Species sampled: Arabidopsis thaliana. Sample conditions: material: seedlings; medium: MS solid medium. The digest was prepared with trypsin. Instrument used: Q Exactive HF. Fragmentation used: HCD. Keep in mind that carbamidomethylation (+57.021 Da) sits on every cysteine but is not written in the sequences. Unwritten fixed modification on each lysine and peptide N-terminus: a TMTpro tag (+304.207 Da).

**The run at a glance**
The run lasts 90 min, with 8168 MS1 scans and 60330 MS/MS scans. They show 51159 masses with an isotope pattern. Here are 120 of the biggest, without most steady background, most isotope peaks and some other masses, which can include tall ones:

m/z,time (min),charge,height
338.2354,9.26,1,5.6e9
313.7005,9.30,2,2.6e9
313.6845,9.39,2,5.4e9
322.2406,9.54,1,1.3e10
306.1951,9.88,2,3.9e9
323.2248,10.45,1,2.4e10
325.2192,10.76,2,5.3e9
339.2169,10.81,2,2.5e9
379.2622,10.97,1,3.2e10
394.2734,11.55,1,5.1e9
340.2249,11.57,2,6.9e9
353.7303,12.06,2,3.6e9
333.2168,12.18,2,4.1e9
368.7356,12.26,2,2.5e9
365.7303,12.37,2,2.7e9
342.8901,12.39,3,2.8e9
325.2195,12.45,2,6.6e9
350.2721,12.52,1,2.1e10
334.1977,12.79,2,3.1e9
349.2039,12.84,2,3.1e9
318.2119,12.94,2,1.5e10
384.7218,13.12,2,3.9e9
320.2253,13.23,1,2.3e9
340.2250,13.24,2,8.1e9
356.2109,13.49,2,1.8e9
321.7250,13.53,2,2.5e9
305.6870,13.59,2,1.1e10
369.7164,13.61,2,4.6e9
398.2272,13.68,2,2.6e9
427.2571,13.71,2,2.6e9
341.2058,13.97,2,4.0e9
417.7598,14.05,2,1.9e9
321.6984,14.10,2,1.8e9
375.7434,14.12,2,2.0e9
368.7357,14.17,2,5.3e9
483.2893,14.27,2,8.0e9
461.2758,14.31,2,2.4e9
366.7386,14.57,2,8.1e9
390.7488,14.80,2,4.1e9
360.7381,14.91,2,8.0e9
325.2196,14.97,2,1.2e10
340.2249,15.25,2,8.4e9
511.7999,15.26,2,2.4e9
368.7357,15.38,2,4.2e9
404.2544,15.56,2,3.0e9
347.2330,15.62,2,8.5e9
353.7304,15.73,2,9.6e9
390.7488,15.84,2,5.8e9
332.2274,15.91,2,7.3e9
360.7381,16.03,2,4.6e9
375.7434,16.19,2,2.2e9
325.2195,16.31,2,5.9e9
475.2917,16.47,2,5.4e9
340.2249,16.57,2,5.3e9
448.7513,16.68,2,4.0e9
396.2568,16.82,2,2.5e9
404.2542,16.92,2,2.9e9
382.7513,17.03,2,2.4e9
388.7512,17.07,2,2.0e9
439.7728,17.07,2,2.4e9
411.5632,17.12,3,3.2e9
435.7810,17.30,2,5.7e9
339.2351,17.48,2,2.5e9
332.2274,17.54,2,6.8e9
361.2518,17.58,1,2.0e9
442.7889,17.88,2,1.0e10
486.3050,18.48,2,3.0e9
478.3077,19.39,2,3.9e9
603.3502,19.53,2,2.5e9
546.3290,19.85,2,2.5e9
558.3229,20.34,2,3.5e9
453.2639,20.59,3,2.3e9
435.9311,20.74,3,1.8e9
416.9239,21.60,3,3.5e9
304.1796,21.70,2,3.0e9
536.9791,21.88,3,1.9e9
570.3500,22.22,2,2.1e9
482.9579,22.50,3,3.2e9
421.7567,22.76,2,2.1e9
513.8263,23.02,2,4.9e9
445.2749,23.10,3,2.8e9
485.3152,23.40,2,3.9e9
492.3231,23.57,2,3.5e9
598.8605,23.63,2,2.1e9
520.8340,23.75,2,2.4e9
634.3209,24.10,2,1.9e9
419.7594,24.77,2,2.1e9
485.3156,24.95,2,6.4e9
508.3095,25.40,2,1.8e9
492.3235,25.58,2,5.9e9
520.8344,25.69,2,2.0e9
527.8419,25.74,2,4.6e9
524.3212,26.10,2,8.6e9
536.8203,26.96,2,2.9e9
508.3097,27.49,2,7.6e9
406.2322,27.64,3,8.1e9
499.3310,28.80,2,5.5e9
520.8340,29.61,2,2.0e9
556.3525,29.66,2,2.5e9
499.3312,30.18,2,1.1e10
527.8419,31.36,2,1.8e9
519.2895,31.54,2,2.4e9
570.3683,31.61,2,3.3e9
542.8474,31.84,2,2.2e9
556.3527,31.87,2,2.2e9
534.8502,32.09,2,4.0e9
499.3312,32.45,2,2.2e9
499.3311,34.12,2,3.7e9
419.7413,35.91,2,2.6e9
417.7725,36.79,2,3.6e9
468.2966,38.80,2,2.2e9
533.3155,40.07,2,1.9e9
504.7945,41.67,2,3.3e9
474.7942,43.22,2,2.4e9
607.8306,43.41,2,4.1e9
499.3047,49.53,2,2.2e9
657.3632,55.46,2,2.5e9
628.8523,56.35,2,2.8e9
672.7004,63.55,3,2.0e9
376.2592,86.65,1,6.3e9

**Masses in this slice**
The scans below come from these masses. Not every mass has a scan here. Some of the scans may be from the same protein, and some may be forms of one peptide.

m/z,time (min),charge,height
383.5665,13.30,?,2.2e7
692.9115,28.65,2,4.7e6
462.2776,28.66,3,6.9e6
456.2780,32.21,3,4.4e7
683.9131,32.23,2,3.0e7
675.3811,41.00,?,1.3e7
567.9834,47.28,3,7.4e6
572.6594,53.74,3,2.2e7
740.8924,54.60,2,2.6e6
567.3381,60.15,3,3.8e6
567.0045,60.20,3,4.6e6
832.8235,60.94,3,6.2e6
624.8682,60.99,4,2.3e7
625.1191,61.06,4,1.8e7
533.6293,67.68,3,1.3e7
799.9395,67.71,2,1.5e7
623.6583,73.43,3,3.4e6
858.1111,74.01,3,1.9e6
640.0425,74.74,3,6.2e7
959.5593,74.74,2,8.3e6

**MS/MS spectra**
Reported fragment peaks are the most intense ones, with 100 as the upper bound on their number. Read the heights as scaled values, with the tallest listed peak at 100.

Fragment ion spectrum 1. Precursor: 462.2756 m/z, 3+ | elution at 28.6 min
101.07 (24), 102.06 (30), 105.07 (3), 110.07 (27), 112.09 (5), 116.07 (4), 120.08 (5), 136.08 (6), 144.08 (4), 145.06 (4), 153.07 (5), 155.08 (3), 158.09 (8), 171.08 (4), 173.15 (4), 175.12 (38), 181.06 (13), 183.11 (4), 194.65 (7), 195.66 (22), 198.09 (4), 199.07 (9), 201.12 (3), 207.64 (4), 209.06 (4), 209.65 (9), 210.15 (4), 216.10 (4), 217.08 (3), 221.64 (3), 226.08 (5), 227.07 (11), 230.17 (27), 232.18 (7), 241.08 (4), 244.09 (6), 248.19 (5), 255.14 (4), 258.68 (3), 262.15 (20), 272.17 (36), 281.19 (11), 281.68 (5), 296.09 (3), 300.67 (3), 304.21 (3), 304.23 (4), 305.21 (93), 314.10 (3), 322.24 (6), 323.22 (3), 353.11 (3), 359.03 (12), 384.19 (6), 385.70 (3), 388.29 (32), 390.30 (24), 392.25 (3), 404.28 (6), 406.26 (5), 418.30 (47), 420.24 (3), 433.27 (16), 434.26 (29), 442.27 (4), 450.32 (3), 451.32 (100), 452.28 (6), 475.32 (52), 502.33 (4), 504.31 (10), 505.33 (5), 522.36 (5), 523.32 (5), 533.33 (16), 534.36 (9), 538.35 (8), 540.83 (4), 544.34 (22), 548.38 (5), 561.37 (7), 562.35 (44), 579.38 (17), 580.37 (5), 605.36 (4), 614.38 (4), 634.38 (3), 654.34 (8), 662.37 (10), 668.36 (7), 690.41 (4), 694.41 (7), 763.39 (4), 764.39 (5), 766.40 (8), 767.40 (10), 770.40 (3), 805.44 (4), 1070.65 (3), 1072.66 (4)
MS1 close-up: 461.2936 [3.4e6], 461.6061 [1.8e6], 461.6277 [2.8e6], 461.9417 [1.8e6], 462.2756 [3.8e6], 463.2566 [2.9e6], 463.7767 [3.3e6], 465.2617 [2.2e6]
Ranked matches:
- IGSQDQK selected as M+1 (0.99)
Marked peaks: imm. Q = 101.07, y2-NH3++ = 281.68, tag ion = 305.21, a1 = 390.30, b1 = 418.30, y1 = 451.32, b2 = 475.32, a3 = 534.36, b3-H2O = 544.34, y2-H2O = 561.37, b3 = 562.35, y2 = 579.38, b4 = 690.41, y3 = 694.41, b5 = 805.44

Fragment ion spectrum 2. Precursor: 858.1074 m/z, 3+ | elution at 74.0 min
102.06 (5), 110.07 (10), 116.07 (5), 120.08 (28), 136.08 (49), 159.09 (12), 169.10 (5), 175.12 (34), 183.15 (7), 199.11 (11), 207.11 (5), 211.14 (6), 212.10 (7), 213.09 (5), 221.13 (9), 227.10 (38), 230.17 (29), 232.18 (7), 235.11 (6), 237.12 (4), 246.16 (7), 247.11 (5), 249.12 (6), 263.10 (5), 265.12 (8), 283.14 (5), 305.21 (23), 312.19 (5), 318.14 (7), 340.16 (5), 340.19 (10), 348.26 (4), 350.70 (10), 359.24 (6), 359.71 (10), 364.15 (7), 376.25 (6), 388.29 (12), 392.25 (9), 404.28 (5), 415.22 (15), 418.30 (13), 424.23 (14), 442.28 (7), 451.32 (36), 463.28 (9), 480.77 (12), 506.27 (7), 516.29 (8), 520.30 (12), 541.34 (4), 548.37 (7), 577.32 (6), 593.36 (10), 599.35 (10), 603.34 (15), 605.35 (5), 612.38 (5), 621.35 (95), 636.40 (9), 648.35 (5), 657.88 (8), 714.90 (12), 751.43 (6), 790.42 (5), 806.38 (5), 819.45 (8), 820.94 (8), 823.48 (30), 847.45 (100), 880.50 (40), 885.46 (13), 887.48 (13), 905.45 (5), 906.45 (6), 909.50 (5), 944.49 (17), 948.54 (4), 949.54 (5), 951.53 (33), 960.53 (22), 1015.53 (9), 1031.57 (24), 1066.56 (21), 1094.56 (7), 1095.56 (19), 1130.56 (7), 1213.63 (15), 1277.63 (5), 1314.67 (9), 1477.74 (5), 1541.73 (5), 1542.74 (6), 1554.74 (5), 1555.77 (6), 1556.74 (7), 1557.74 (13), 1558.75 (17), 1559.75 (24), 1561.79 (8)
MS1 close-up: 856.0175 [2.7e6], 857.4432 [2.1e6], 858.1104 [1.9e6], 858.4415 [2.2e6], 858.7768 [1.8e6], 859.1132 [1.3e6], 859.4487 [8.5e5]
Ranked matches:
- SAGTPEIAYTFDAGPNAVM(ox)IAR (0.99)
Marked peaks: imm. E = 102.06, imm. F = 120.08, imm. Y = 136.08, y1 = 175.12, y2 = 246.16, int. PNA = 283.14, tag ion = 305.21, int. AGPN = 340.16, int. PEI = 340.19, y3 = 359.24, int. TFD = 364.15, b1 = 392.25, y4-CH4SO = 442.28, b2 = 463.28, y4 = 506.27, b3 = 520.30, y5-CH4SO = 541.34, a4 = 593.36, b4-H2O = 603.34, y5 = 605.35, y6-CH4SO = 612.38, b4 = 621.35, y7 = 790.42, a6 = 819.45, y8-CH4SO = 823.48, b6 = 847.45, y9-CH4SO = 880.50, y8 = 887.48, y9 = 944.49, y10-CH4SO = 951.53, b7 = 960.53, y10 = 1015.53, b8 = 1031.57, y11-CH4SO = 1066.56, y11 = 1130.56, y12-CH4SO = 1213.63, y12 = 1277.63, y13-CH4SO = 1314.67, y14-CH4SO = 1477.74, y14 = 1541.73, y14 iso1 = 1542.74

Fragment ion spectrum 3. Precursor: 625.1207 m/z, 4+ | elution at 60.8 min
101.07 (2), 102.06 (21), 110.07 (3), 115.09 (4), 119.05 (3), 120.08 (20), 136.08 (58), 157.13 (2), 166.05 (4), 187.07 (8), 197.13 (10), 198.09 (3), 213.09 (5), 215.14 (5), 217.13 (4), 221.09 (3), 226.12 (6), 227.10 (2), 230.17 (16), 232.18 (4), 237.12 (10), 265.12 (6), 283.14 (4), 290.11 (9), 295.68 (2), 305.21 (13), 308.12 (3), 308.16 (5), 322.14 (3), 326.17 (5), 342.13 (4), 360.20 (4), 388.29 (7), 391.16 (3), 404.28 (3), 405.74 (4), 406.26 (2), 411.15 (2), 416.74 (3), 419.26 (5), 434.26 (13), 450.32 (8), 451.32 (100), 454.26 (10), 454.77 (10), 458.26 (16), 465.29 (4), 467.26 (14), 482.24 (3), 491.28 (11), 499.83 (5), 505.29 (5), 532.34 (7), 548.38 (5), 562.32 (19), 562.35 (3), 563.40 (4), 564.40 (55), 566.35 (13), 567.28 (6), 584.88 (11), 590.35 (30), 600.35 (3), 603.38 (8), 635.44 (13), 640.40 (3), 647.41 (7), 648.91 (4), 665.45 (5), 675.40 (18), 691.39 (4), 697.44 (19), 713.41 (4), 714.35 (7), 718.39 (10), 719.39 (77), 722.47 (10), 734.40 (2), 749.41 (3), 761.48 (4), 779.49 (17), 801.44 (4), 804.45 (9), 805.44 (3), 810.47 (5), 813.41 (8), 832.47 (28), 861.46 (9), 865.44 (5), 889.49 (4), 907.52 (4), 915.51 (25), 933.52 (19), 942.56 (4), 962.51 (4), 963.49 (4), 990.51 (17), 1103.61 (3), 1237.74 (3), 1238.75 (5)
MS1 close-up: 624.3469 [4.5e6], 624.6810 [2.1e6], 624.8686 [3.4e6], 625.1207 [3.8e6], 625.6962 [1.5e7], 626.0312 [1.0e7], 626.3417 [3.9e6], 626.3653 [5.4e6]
Ranked matches:
- EAGLEGELPQGIKDK selected as M+1 (0.99)
Marked peaks: imm. Q = 101.07, imm. E = 102.06, int. PQG = 283.14, tag ion = 305.21, a1 = 406.26, b1 = 434.26, y1 = 451.32, y7+++ = 465.29, y3++ = 499.83, b2 = 505.29, b3 = 562.32, y2 = 566.35, y5++ = 584.88, y6-NH3++ = 640.40, a4 = 647.41, y6++ = 648.91, b4 = 675.40, y7++ = 697.44, b6 = 861.46, a7 = 962.51, b7 = 990.51

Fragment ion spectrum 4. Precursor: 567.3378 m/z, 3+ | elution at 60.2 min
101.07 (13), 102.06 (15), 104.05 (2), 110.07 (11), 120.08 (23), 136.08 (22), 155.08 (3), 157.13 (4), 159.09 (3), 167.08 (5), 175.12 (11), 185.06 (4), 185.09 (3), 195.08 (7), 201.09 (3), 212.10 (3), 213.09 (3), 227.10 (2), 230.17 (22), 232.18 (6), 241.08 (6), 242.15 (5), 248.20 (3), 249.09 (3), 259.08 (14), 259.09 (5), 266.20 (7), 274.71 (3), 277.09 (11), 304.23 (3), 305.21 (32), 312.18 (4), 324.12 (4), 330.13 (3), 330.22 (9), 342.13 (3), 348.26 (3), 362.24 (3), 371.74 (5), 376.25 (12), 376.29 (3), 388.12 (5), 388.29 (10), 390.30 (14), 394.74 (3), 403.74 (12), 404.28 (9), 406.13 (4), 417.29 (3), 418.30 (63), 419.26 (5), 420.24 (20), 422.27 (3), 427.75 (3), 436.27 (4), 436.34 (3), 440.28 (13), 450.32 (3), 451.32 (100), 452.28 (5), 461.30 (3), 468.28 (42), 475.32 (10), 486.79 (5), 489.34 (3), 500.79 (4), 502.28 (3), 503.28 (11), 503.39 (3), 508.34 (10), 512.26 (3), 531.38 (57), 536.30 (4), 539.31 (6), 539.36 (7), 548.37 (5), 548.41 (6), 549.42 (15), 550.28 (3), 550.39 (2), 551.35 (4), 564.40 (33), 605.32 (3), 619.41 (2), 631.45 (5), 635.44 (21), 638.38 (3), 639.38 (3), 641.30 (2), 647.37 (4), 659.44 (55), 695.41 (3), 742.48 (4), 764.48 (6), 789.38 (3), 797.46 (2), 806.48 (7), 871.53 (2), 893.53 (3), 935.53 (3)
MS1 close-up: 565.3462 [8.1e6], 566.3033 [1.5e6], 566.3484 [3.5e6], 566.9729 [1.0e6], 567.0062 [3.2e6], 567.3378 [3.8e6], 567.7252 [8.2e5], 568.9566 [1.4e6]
Ranked matches:
- ILQM(ox)EEAIK selected as M+1 (0.99)
Marked peaks: imm. Q = 101.07, imm. E = 102.06, imm. M = 104.05, tag ion = 305.21, int. EEA = 330.13, int. M(ox)EE-H2O = 388.12, a1 = 390.30, int. M(ox)EE = 406.13, b1 = 418.30, y1 = 451.32, a2 = 503.39, b2 = 531.38, y2 = 564.40, a3 = 631.45, y3 = 635.44, b3 = 659.44, b4-CH4SO = 742.48, y4 = 764.48, b4 = 806.48, y5 = 893.53, b5 = 935.53

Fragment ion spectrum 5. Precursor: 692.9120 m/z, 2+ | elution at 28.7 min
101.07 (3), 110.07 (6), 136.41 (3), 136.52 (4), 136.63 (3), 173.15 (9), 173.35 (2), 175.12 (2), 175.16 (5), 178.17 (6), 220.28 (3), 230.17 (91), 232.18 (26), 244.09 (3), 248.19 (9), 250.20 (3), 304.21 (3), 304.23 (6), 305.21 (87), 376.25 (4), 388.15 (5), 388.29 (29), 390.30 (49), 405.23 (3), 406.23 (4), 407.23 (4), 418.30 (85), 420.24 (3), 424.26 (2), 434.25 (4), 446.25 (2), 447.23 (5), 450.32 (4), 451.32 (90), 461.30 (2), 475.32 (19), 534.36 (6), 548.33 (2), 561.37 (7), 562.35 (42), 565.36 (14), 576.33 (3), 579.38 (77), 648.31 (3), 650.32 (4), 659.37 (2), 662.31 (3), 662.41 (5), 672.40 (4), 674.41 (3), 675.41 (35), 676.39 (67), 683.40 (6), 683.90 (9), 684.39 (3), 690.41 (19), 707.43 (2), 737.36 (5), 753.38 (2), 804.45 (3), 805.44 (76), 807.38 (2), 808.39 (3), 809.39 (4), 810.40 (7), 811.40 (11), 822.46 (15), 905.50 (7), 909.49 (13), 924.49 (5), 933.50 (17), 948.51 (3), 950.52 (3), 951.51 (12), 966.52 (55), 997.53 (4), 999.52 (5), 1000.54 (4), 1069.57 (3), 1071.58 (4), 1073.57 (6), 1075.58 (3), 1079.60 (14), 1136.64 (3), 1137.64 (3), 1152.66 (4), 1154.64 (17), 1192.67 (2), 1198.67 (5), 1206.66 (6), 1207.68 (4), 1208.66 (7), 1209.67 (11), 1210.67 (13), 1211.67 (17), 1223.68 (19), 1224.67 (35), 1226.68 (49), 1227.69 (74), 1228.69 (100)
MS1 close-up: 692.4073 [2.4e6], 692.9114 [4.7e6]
Ranked matches:
- IGSQDQK selected as M+1 (0.99)
Marked peaks: imm. Q = 101.07, int. QD = 244.09, tag ion = 305.21, int. GSQD = 388.15, a1 = 390.30, b1 = 418.30, y5-H2O++ = 446.25, y1 = 451.32, b2 = 475.32, a3 = 534.36, y2-H2O = 561.37, b3 = 562.35, y2 = 579.38, a4 = 662.41, b4-H2O = 672.40, y3-H2O = 676.39, prec-H2O++ = 683.40, prec-NH3++ = 683.90, b4 = 690.41, y4-H2O = 804.45, b5 = 805.44, y4 = 822.46, a6 = 905.50, y5 = 909.49, b6 = 933.50, y6-H2O = 948.51, y6 = 966.52

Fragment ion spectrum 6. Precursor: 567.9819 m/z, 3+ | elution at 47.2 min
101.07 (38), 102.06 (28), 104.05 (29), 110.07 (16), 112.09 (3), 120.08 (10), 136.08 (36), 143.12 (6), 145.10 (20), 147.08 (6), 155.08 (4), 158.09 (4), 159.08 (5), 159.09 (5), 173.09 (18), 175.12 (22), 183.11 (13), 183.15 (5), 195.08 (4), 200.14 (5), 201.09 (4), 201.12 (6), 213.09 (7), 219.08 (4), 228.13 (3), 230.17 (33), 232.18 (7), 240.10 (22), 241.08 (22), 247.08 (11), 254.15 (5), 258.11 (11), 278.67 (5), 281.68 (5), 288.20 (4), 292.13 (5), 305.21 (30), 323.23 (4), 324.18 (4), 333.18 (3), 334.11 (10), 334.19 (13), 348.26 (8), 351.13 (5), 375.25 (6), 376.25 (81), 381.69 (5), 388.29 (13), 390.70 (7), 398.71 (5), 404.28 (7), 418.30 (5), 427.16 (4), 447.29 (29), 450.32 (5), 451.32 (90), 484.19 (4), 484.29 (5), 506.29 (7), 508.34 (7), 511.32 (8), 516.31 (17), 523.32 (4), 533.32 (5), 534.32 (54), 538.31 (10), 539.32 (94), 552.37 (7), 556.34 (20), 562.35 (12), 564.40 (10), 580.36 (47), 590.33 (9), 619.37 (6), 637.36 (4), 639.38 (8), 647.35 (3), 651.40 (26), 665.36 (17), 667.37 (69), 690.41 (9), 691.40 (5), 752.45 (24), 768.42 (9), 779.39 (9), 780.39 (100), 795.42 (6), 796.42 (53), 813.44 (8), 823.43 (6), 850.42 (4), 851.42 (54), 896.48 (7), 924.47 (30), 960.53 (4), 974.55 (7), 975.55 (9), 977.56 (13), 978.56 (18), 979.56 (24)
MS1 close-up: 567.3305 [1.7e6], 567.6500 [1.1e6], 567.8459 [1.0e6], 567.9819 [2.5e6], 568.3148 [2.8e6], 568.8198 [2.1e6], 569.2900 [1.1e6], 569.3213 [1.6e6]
Ranked matches:
- AASMDAVTAEK (0.99)
Marked peaks: imm. E = 102.06, imm. M = 104.05, y2-H2O++ = 281.68, tag ion = 305.21, int. SMD = 334.11, a1 = 348.26, b1 = 376.25, b2 = 447.29, y1 = 451.32, b3-H2O = 516.31, b3 = 534.32, y2-H2O = 562.35, y2 = 580.36, b4-H2O = 647.35, y3 = 651.40, b4 = 665.36, y4 = 752.45, b5 = 780.39, a6 = 823.43, b6 = 851.42

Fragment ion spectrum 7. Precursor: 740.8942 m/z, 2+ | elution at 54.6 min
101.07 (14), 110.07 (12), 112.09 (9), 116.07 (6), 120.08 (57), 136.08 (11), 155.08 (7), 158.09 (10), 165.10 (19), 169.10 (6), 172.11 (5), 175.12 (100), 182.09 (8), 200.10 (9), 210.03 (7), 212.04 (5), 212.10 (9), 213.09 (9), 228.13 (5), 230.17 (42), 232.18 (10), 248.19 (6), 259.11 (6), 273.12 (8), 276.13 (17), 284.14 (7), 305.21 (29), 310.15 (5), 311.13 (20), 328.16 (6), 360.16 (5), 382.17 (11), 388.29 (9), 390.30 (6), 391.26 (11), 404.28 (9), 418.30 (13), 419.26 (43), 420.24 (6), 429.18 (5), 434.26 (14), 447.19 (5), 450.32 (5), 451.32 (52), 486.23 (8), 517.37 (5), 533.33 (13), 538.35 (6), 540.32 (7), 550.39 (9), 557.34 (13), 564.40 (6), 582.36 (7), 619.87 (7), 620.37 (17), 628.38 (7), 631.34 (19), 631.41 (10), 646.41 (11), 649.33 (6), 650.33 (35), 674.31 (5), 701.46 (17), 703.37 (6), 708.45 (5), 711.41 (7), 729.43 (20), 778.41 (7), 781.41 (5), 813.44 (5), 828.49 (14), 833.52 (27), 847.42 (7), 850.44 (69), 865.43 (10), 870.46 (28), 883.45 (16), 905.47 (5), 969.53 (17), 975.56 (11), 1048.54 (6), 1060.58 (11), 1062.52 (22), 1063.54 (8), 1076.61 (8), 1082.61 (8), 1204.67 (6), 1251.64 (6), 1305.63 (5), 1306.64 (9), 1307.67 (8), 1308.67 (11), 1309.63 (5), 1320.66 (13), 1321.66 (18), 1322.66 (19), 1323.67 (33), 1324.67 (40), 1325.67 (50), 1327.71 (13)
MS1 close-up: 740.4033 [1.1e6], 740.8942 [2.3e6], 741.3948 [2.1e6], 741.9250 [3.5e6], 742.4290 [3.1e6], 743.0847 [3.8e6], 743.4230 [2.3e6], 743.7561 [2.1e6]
Ranked matches:
- NPDFSLNVDR (0.90)
Marked peaks: imm. R-NH3 = 112.09, imm. F = 120.08, y1-NH3 = 158.09, y1 = 175.12, y2-NH3 = 273.12, tag ion = 305.21, int. PDF = 360.16, a1 = 391.26, b1 = 419.26, int. PDFS = 447.19, y4-NH3 = 486.23, b3 = 631.34, int. PDFSLN = 674.31, y6 = 703.37, b4 = 778.41, b5-H2O = 847.42, y7 = 850.44, b5 = 865.43, y9 = 1062.52, b9 = 1306.64

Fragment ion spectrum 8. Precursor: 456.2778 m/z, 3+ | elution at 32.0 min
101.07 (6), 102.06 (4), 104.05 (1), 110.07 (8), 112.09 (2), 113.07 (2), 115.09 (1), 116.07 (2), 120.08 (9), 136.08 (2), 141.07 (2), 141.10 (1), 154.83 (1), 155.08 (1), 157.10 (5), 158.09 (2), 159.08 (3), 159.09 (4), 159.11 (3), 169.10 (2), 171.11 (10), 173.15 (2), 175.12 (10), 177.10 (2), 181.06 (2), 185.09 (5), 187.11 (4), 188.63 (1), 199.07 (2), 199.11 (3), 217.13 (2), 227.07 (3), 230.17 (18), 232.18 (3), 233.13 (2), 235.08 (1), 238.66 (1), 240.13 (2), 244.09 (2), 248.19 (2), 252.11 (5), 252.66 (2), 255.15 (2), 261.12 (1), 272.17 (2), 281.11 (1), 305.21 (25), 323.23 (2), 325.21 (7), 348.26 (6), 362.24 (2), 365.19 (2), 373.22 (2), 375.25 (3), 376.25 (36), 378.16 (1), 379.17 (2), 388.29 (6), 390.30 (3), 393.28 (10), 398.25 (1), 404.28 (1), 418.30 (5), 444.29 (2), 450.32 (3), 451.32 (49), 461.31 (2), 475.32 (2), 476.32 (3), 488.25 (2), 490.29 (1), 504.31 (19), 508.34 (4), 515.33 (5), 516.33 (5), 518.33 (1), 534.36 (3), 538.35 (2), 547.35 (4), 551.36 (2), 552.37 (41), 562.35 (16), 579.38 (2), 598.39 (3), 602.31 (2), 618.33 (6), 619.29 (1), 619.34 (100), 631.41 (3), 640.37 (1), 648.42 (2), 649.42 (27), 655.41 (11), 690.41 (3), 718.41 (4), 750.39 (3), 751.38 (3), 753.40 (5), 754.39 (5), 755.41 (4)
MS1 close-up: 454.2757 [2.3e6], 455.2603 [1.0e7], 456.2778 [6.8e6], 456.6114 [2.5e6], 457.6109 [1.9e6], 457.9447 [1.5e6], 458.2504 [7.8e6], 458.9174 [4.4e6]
Ranked matches:
- AQDVPTK (0.99)
Marked peaks: imm. Q = 101.07, int. PT-CO = 171.11, int. PT = 199.11, int. QD = 244.09, tag ion = 305.21, y3++ = 325.21, a1 = 348.26, b1 = 376.25, y1 = 451.32, a2 = 476.32, b2 = 504.31, y2-H2O = 534.36, y2 = 552.37, b3-NH3 = 602.31, b3 = 619.34, y3-H2O = 631.41, y3 = 649.42, a4 = 690.41, b4 = 718.41

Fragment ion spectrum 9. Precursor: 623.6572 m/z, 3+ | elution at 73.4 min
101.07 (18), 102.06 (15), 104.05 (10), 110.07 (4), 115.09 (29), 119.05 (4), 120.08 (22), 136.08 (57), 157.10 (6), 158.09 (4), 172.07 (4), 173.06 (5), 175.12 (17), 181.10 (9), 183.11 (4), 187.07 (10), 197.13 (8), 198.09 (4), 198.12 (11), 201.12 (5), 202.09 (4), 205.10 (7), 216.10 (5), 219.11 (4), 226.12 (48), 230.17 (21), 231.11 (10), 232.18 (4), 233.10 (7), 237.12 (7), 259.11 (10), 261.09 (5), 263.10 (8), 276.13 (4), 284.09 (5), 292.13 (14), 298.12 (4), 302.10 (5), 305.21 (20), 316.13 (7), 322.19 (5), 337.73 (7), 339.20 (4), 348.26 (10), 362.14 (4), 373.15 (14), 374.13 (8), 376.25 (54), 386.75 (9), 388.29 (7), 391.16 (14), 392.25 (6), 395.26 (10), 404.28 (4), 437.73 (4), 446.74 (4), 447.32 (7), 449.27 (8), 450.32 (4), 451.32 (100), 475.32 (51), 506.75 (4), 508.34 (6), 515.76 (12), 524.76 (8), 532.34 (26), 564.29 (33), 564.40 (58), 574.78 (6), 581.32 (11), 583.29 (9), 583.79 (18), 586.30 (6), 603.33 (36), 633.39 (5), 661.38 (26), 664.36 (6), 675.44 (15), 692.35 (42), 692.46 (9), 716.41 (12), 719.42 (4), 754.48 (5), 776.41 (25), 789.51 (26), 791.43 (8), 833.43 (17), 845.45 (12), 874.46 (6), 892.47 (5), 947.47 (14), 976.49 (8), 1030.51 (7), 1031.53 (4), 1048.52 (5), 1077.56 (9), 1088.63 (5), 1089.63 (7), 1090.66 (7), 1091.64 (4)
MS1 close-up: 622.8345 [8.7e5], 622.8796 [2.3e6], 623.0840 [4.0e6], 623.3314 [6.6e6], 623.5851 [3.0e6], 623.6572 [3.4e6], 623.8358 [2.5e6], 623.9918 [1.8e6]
Ranked matches:
- SGDQVTMELPMSIR selected as M+1 (0.99)
Marked peaks: imm. Q = 101.07, imm. E = 102.06, imm. M = 104.05, y1-NH3 = 158.09, y1 = 175.12, tag ion = 305.21, b1 = 392.25, b2 = 449.27, b3 = 564.29, y5-NH3 = 586.30, y5 = 603.33, a4 = 664.36, b4 = 692.35, y6 = 716.41, b5 = 791.43, y7 = 845.45, b6-H2O = 874.46, b6 = 892.47, y8 = 976.49

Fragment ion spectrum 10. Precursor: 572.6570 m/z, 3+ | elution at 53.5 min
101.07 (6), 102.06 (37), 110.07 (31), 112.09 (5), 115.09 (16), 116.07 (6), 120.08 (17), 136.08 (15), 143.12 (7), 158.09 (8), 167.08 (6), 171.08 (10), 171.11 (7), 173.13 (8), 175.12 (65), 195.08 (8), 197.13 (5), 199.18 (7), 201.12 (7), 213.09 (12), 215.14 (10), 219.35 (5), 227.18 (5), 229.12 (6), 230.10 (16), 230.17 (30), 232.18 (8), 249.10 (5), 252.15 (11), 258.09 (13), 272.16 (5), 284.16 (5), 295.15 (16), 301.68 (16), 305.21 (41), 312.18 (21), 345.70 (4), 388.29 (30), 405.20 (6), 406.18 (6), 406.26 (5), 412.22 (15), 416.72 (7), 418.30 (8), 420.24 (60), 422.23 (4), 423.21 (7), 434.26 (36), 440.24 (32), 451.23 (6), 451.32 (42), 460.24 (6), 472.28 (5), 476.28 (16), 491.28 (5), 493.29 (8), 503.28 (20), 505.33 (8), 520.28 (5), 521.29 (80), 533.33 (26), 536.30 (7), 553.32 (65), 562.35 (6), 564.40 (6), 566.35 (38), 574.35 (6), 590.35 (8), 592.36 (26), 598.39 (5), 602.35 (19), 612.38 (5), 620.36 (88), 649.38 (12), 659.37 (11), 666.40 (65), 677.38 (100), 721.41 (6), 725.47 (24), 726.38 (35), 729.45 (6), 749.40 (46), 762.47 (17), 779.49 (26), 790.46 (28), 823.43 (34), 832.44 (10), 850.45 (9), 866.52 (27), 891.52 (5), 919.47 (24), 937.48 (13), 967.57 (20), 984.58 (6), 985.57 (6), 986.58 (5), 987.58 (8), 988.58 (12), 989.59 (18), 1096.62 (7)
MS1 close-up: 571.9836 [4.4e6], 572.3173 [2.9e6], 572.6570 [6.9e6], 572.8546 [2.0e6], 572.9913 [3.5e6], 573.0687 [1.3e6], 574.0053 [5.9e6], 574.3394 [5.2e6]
Ranked matches:
- ESVETSLLLQHR (0.99)
Marked peaks: imm. Q = 101.07, imm. E = 102.06, imm. H = 110.07, imm. R-NH3 = 112.09, y1-NH3 = 158.09, int. SL-CO = 173.13, y1 = 175.12, int. LL-CO = 199.18, int. SL = 201.12, int. LL = 227.18, int. VE = 229.12, y2-NH3 = 295.15, tag ion = 305.21, y2 = 312.18, a1 = 406.26, y3-H2O = 422.23, y3-NH3 = 423.21, b1 = 434.26, y3 = 440.24, a2 = 493.29, b2-H2O = 503.28, b2 = 521.29, y4-NH3 = 536.30, y4 = 553.32, a3 = 592.36, b3-H2O = 602.35, b3 = 620.36, y5-NH3 = 649.38, y5 = 666.40, a4 = 721.41, b4 = 749.40, y6-NH3 = 762.47, y6 = 779.49, b5-H2O = 832.44, b5 = 850.45, y7 = 866.52, b6-H2O = 919.47, b6 = 937.48, y8 = 967.57, y9 = 1096.62

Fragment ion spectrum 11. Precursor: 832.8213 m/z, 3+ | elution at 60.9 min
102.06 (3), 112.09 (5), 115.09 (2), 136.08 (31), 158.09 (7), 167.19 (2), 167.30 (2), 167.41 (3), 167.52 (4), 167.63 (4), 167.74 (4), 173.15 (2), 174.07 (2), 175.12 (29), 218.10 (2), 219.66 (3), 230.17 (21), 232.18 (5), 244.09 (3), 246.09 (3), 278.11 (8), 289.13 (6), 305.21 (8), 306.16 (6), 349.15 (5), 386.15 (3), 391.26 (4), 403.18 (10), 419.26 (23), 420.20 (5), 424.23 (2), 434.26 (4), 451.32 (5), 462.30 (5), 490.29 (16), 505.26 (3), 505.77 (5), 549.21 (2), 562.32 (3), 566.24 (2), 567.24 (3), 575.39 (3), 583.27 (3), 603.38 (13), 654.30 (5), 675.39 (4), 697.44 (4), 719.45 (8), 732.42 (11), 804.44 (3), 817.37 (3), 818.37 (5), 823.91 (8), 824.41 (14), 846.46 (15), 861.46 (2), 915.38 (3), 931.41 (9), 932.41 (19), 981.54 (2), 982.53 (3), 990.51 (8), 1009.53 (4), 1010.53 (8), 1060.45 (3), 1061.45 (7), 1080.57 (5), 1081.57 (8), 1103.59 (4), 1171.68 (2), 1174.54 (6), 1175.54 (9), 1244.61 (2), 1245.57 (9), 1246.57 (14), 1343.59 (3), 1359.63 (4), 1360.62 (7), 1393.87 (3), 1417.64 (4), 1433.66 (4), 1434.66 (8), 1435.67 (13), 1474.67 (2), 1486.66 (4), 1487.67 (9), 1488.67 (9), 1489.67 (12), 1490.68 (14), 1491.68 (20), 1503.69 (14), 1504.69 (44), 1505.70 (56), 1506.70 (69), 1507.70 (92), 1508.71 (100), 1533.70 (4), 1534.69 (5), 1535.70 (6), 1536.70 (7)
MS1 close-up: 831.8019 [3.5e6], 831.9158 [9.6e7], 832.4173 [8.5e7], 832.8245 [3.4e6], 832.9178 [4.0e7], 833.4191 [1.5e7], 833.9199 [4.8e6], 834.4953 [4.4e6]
Ranked matches:
- EAGLEGELPQGIKDK (0.90)
Marked peaks: imm. E = 102.06, tag ion = 305.21, b1 = 434.26, y1 = 451.32, b3 = 562.32, b4 = 675.39, y7++ = 697.44, b5 = 804.44, b6 = 861.46, b7 = 990.51, b8 = 1103.59, y7 = 1393.87
Probably mixed in: NALENYAYNMR, 2+, precursor 831.91. Ions: y1 = 175.12, y2 = 306.16, y3 = 420.20, b2 = 490.29, y4 = 583.27, b3 = 603.38, y5 = 654.30, b4 = 732.42, y6 = 817.37, b5 = 846.46, y7 = 931.41, b6 = 1009.53, y8 = 1060.45, b7 = 1080.57

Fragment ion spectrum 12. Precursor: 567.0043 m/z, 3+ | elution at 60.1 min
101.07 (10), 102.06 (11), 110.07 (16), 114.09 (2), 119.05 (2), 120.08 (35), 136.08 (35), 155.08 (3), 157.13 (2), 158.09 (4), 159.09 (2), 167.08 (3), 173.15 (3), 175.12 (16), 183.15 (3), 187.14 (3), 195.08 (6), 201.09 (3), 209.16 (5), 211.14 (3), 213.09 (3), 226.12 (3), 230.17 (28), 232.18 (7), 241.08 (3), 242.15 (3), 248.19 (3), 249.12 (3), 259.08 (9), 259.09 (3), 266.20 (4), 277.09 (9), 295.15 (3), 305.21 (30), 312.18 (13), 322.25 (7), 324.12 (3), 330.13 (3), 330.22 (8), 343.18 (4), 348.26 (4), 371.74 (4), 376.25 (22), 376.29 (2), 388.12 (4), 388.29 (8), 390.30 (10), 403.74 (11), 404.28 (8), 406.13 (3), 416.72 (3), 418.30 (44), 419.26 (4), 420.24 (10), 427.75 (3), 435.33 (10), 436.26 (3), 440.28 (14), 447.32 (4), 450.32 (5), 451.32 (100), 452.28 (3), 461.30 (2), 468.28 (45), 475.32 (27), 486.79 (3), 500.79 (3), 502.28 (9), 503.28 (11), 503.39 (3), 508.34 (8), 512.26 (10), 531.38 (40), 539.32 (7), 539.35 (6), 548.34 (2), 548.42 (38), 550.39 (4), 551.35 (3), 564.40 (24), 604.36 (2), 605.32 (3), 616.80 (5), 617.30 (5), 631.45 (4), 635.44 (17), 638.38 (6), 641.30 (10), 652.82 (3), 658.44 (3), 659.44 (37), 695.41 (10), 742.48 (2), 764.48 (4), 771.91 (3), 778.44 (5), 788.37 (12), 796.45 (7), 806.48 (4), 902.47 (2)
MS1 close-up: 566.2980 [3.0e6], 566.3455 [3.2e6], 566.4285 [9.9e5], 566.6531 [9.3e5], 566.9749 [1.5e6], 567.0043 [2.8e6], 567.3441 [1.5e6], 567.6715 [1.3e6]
Ranked matches:
- ILQM(ox)EEAIK (0.99)
Marked peaks: imm. Q = 101.07, imm. E = 102.06, tag ion = 305.21, int. EEA = 330.13, int. M(ox)EE-H2O = 388.12, a1 = 390.30, int. M(ox)EE = 406.13, b1 = 418.30, y1 = 451.32, a2 = 503.39, b2 = 531.38, y2 = 564.40, a3 = 631.45, y3 = 635.44, b3 = 659.44, b4-CH4SO = 742.48, y4 = 764.48, b4 = 806.48
Probably mixed in: AVYGTLFEAEHR, 3+, precursor 566.30. Ions: y1 = 175.12, y2 = 312.18, b2 = 475.32, y4 = 512.26, b3 = 638.38, y5 = 641.30, b4 = 695.41, y6 = 788.37, b5 = 796.45

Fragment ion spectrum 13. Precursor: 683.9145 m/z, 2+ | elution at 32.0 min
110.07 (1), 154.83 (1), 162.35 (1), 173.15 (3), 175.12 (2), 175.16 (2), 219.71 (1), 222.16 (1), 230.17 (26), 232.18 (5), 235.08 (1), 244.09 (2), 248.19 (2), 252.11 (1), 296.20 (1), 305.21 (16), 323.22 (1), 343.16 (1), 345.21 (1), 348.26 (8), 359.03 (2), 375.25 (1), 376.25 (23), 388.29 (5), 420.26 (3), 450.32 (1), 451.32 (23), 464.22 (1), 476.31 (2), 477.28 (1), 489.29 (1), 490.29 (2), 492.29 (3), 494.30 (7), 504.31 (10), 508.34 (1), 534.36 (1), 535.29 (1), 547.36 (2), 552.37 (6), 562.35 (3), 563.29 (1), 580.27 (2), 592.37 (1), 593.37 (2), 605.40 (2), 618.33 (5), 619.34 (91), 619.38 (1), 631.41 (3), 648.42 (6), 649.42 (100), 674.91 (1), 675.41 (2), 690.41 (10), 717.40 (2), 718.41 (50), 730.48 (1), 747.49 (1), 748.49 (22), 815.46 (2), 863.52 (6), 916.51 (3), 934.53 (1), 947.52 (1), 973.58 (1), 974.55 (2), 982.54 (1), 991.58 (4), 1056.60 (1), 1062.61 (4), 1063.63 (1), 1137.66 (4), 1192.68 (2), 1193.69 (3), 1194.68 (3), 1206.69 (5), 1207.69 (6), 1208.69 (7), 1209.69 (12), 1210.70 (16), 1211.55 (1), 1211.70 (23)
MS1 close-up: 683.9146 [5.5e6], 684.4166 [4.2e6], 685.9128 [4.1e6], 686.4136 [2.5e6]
The same neutral mass as scan 8, at another charge and at about the same time. The peaks in common include scan 8's b1, b2, b3, b4, y1, y2 and y3.
Ranked matches:
- AQDVPTK (0.99)
Marked peaks: int. QD = 244.09, tag ion = 305.21, int. QDV = 343.16, a1 = 348.26, b1 = 376.25, y1 = 451.32, a2 = 476.31, b2 = 504.31, y2-H2O = 534.36, y2 = 552.37, b3 = 619.34, y3-H2O = 631.41, y3 = 649.42, prec-H2O++ = 674.91, prec-H2O++ iso1 = 675.41, a4 = 690.41, b4 = 718.41, y4-H2O = 730.48, y4 = 748.49, b5 = 815.46, y5 = 863.52, b6 = 916.51, y6-NH3 = 974.55, y6 = 991.58

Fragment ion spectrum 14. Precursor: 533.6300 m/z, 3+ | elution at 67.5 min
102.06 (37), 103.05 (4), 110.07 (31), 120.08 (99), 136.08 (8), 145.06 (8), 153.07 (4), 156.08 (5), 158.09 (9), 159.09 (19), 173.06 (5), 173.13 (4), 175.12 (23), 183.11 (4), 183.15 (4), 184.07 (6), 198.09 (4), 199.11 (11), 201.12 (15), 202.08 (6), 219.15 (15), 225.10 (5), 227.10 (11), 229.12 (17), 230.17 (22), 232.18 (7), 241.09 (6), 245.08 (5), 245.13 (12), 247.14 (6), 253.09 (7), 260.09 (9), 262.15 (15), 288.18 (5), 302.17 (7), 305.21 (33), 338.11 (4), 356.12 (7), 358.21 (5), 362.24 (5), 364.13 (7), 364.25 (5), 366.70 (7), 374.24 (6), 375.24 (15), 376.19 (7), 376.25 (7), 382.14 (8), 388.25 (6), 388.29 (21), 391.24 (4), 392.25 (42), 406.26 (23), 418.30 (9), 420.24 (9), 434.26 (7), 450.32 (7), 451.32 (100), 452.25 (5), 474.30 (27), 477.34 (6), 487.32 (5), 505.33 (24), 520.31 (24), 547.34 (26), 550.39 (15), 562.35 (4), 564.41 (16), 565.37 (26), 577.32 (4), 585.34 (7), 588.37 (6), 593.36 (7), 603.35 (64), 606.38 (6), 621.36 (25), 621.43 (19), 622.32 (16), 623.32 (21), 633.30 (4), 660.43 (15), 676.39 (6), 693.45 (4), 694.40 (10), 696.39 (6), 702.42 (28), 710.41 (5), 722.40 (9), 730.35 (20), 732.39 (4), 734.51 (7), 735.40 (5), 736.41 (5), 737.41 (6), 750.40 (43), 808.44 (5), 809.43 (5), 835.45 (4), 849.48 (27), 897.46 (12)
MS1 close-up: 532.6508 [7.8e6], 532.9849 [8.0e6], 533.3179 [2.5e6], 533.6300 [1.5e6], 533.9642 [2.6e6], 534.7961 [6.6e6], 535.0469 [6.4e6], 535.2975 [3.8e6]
Ranked matches:
- TNTEFVEVLSR (0.99)
Marked peaks: imm. E = 102.06, imm. F = 120.08, y1-NH3 = 158.09, y1 = 175.12, y2-NH3 = 245.13, y2 = 262.15, y5++ = 302.17, tag ion = 305.21, y3-NH3 = 358.21, y3 = 375.24, int. EFV = 376.19, b1 = 406.26, y4 = 474.30, b2 = 520.31, y5-H2O = 585.34, a3 = 593.36, y5 = 603.35, b3 = 621.36, y6 = 702.42, a4 = 722.40, b4-H2O = 732.39, b4 = 750.40, y7 = 849.48, b5 = 897.46

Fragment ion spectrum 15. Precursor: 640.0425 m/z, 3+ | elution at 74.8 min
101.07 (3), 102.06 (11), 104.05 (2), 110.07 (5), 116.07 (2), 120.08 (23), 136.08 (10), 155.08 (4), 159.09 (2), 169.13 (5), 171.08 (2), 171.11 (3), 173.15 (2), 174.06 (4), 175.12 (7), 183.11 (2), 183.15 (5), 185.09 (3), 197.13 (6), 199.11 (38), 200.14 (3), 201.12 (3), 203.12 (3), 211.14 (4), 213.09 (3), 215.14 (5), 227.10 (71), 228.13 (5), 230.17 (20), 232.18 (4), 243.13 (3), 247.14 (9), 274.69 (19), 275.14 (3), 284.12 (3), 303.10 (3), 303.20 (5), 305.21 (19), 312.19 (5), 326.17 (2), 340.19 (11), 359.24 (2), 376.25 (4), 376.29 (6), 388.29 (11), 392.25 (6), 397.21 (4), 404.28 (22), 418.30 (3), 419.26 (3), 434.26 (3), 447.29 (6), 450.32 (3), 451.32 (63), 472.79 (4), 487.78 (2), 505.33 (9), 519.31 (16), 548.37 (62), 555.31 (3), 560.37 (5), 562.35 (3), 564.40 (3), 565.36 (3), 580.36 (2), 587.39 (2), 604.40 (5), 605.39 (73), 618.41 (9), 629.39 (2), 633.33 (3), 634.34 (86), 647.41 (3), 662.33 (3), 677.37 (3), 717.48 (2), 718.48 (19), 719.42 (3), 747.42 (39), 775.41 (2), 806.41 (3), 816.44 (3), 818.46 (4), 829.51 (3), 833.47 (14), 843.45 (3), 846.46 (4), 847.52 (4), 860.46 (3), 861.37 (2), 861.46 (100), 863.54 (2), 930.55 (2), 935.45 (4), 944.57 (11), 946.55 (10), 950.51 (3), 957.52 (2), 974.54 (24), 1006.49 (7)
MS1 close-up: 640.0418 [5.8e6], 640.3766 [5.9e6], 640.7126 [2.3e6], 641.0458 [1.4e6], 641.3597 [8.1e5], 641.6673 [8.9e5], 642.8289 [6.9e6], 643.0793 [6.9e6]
Ranked matches:
- VDDLNLPEIGPK (0.99)
Marked peaks: imm. E = 102.06, int. GP = 155.08, int. IG = 171.11, int. LP-CO = 183.15, int. PE-CO = 199.11, int. LN-CO = 200.14, int. LP = 211.14, int. EI-CO = 215.14, int. PE = 227.10, int. LN = 228.13, int. EI = 243.13, y2++ = 274.69, y3++ = 303.20, tag ion = 305.21, int. LPE = 340.19, a1 = 376.29, int. PEIG = 397.21, b1 = 404.28, y1 = 451.32, y6++ = 472.79, b2 = 519.31, y2 = 548.37, y3 = 605.39, b3 = 634.34, y4 = 718.48, a4 = 719.42, b4 = 747.42, y5-H2O = 829.51, a5 = 833.47, b5-H2O = 843.45, y5 = 847.52, b5 = 861.46, y6 = 944.57, a6 = 946.55, b6-NH3 = 957.52, b6 = 974.54

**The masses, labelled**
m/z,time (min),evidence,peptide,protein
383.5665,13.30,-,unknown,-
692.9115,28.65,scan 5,IGSQDQK selected as M+1,MVD1 (or a close relative)
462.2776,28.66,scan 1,IGSQDQK selected as M+1,MVD1 (or a close relative)
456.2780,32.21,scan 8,AQDVPTK,DAPF
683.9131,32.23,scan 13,AQDVPTK,DAPF
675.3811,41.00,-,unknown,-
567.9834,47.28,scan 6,AASMDAVTAEK,DAPF
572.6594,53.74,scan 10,ESVETSLLLQHR,MVD1 (or a close relative)
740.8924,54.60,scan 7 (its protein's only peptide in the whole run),NPDFSLNVDR,HISN6A (rests on one peptide)
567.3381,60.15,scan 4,ILQM(ox)EEAIK selected as M+1,MVD1 (or a close relative)
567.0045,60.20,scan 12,ILQM(ox)EEAIK,MVD1 (or a close relative)
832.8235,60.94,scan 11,EAGLEGELPQGIKDK,MVD1
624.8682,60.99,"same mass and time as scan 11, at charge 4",EAGLEGELPQGIKDK,MVD1
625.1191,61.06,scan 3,EAGLEGELPQGIKDK selected as M+1,MVD1
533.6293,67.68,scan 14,TNTEFVEVLSR,DAPF
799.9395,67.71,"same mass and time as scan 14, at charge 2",TNTEFVEVLSR,DAPF
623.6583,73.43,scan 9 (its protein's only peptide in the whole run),SGDQVTMELPMSIR selected as M+1,Proline-tRNA ligase (DUF1680) (Q84W43) (rests on one peptide)
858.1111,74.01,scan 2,SAGTPEIAYTFDAGPNAVM(ox)IAR,MVD1
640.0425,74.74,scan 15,VDDLNLPEIGPK,DAPF
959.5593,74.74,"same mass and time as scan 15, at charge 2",VDDLNLPEIGPK,DAPF

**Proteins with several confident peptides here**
- Scans 1, 2, 3, 4, 5, 10, 11 and 12: 5 peptides of Diphosphomevalonate decarboxylase MVD1, peroxisomal (MVD1, O23722). These scans cover residues 222-233, 242-250, 299-320 and 357-378 of its 412 residues. 3 of the peptides could also come from a close relative.
- Scans 6, 8, 13, 14 and 15: 4 peptides of Diaminopimelate epimerase, chloroplastic (DAPF, Q9LFG2). These scans cover residues 53-63, 203-209, 255-266 and 277-287 of its 362 residues.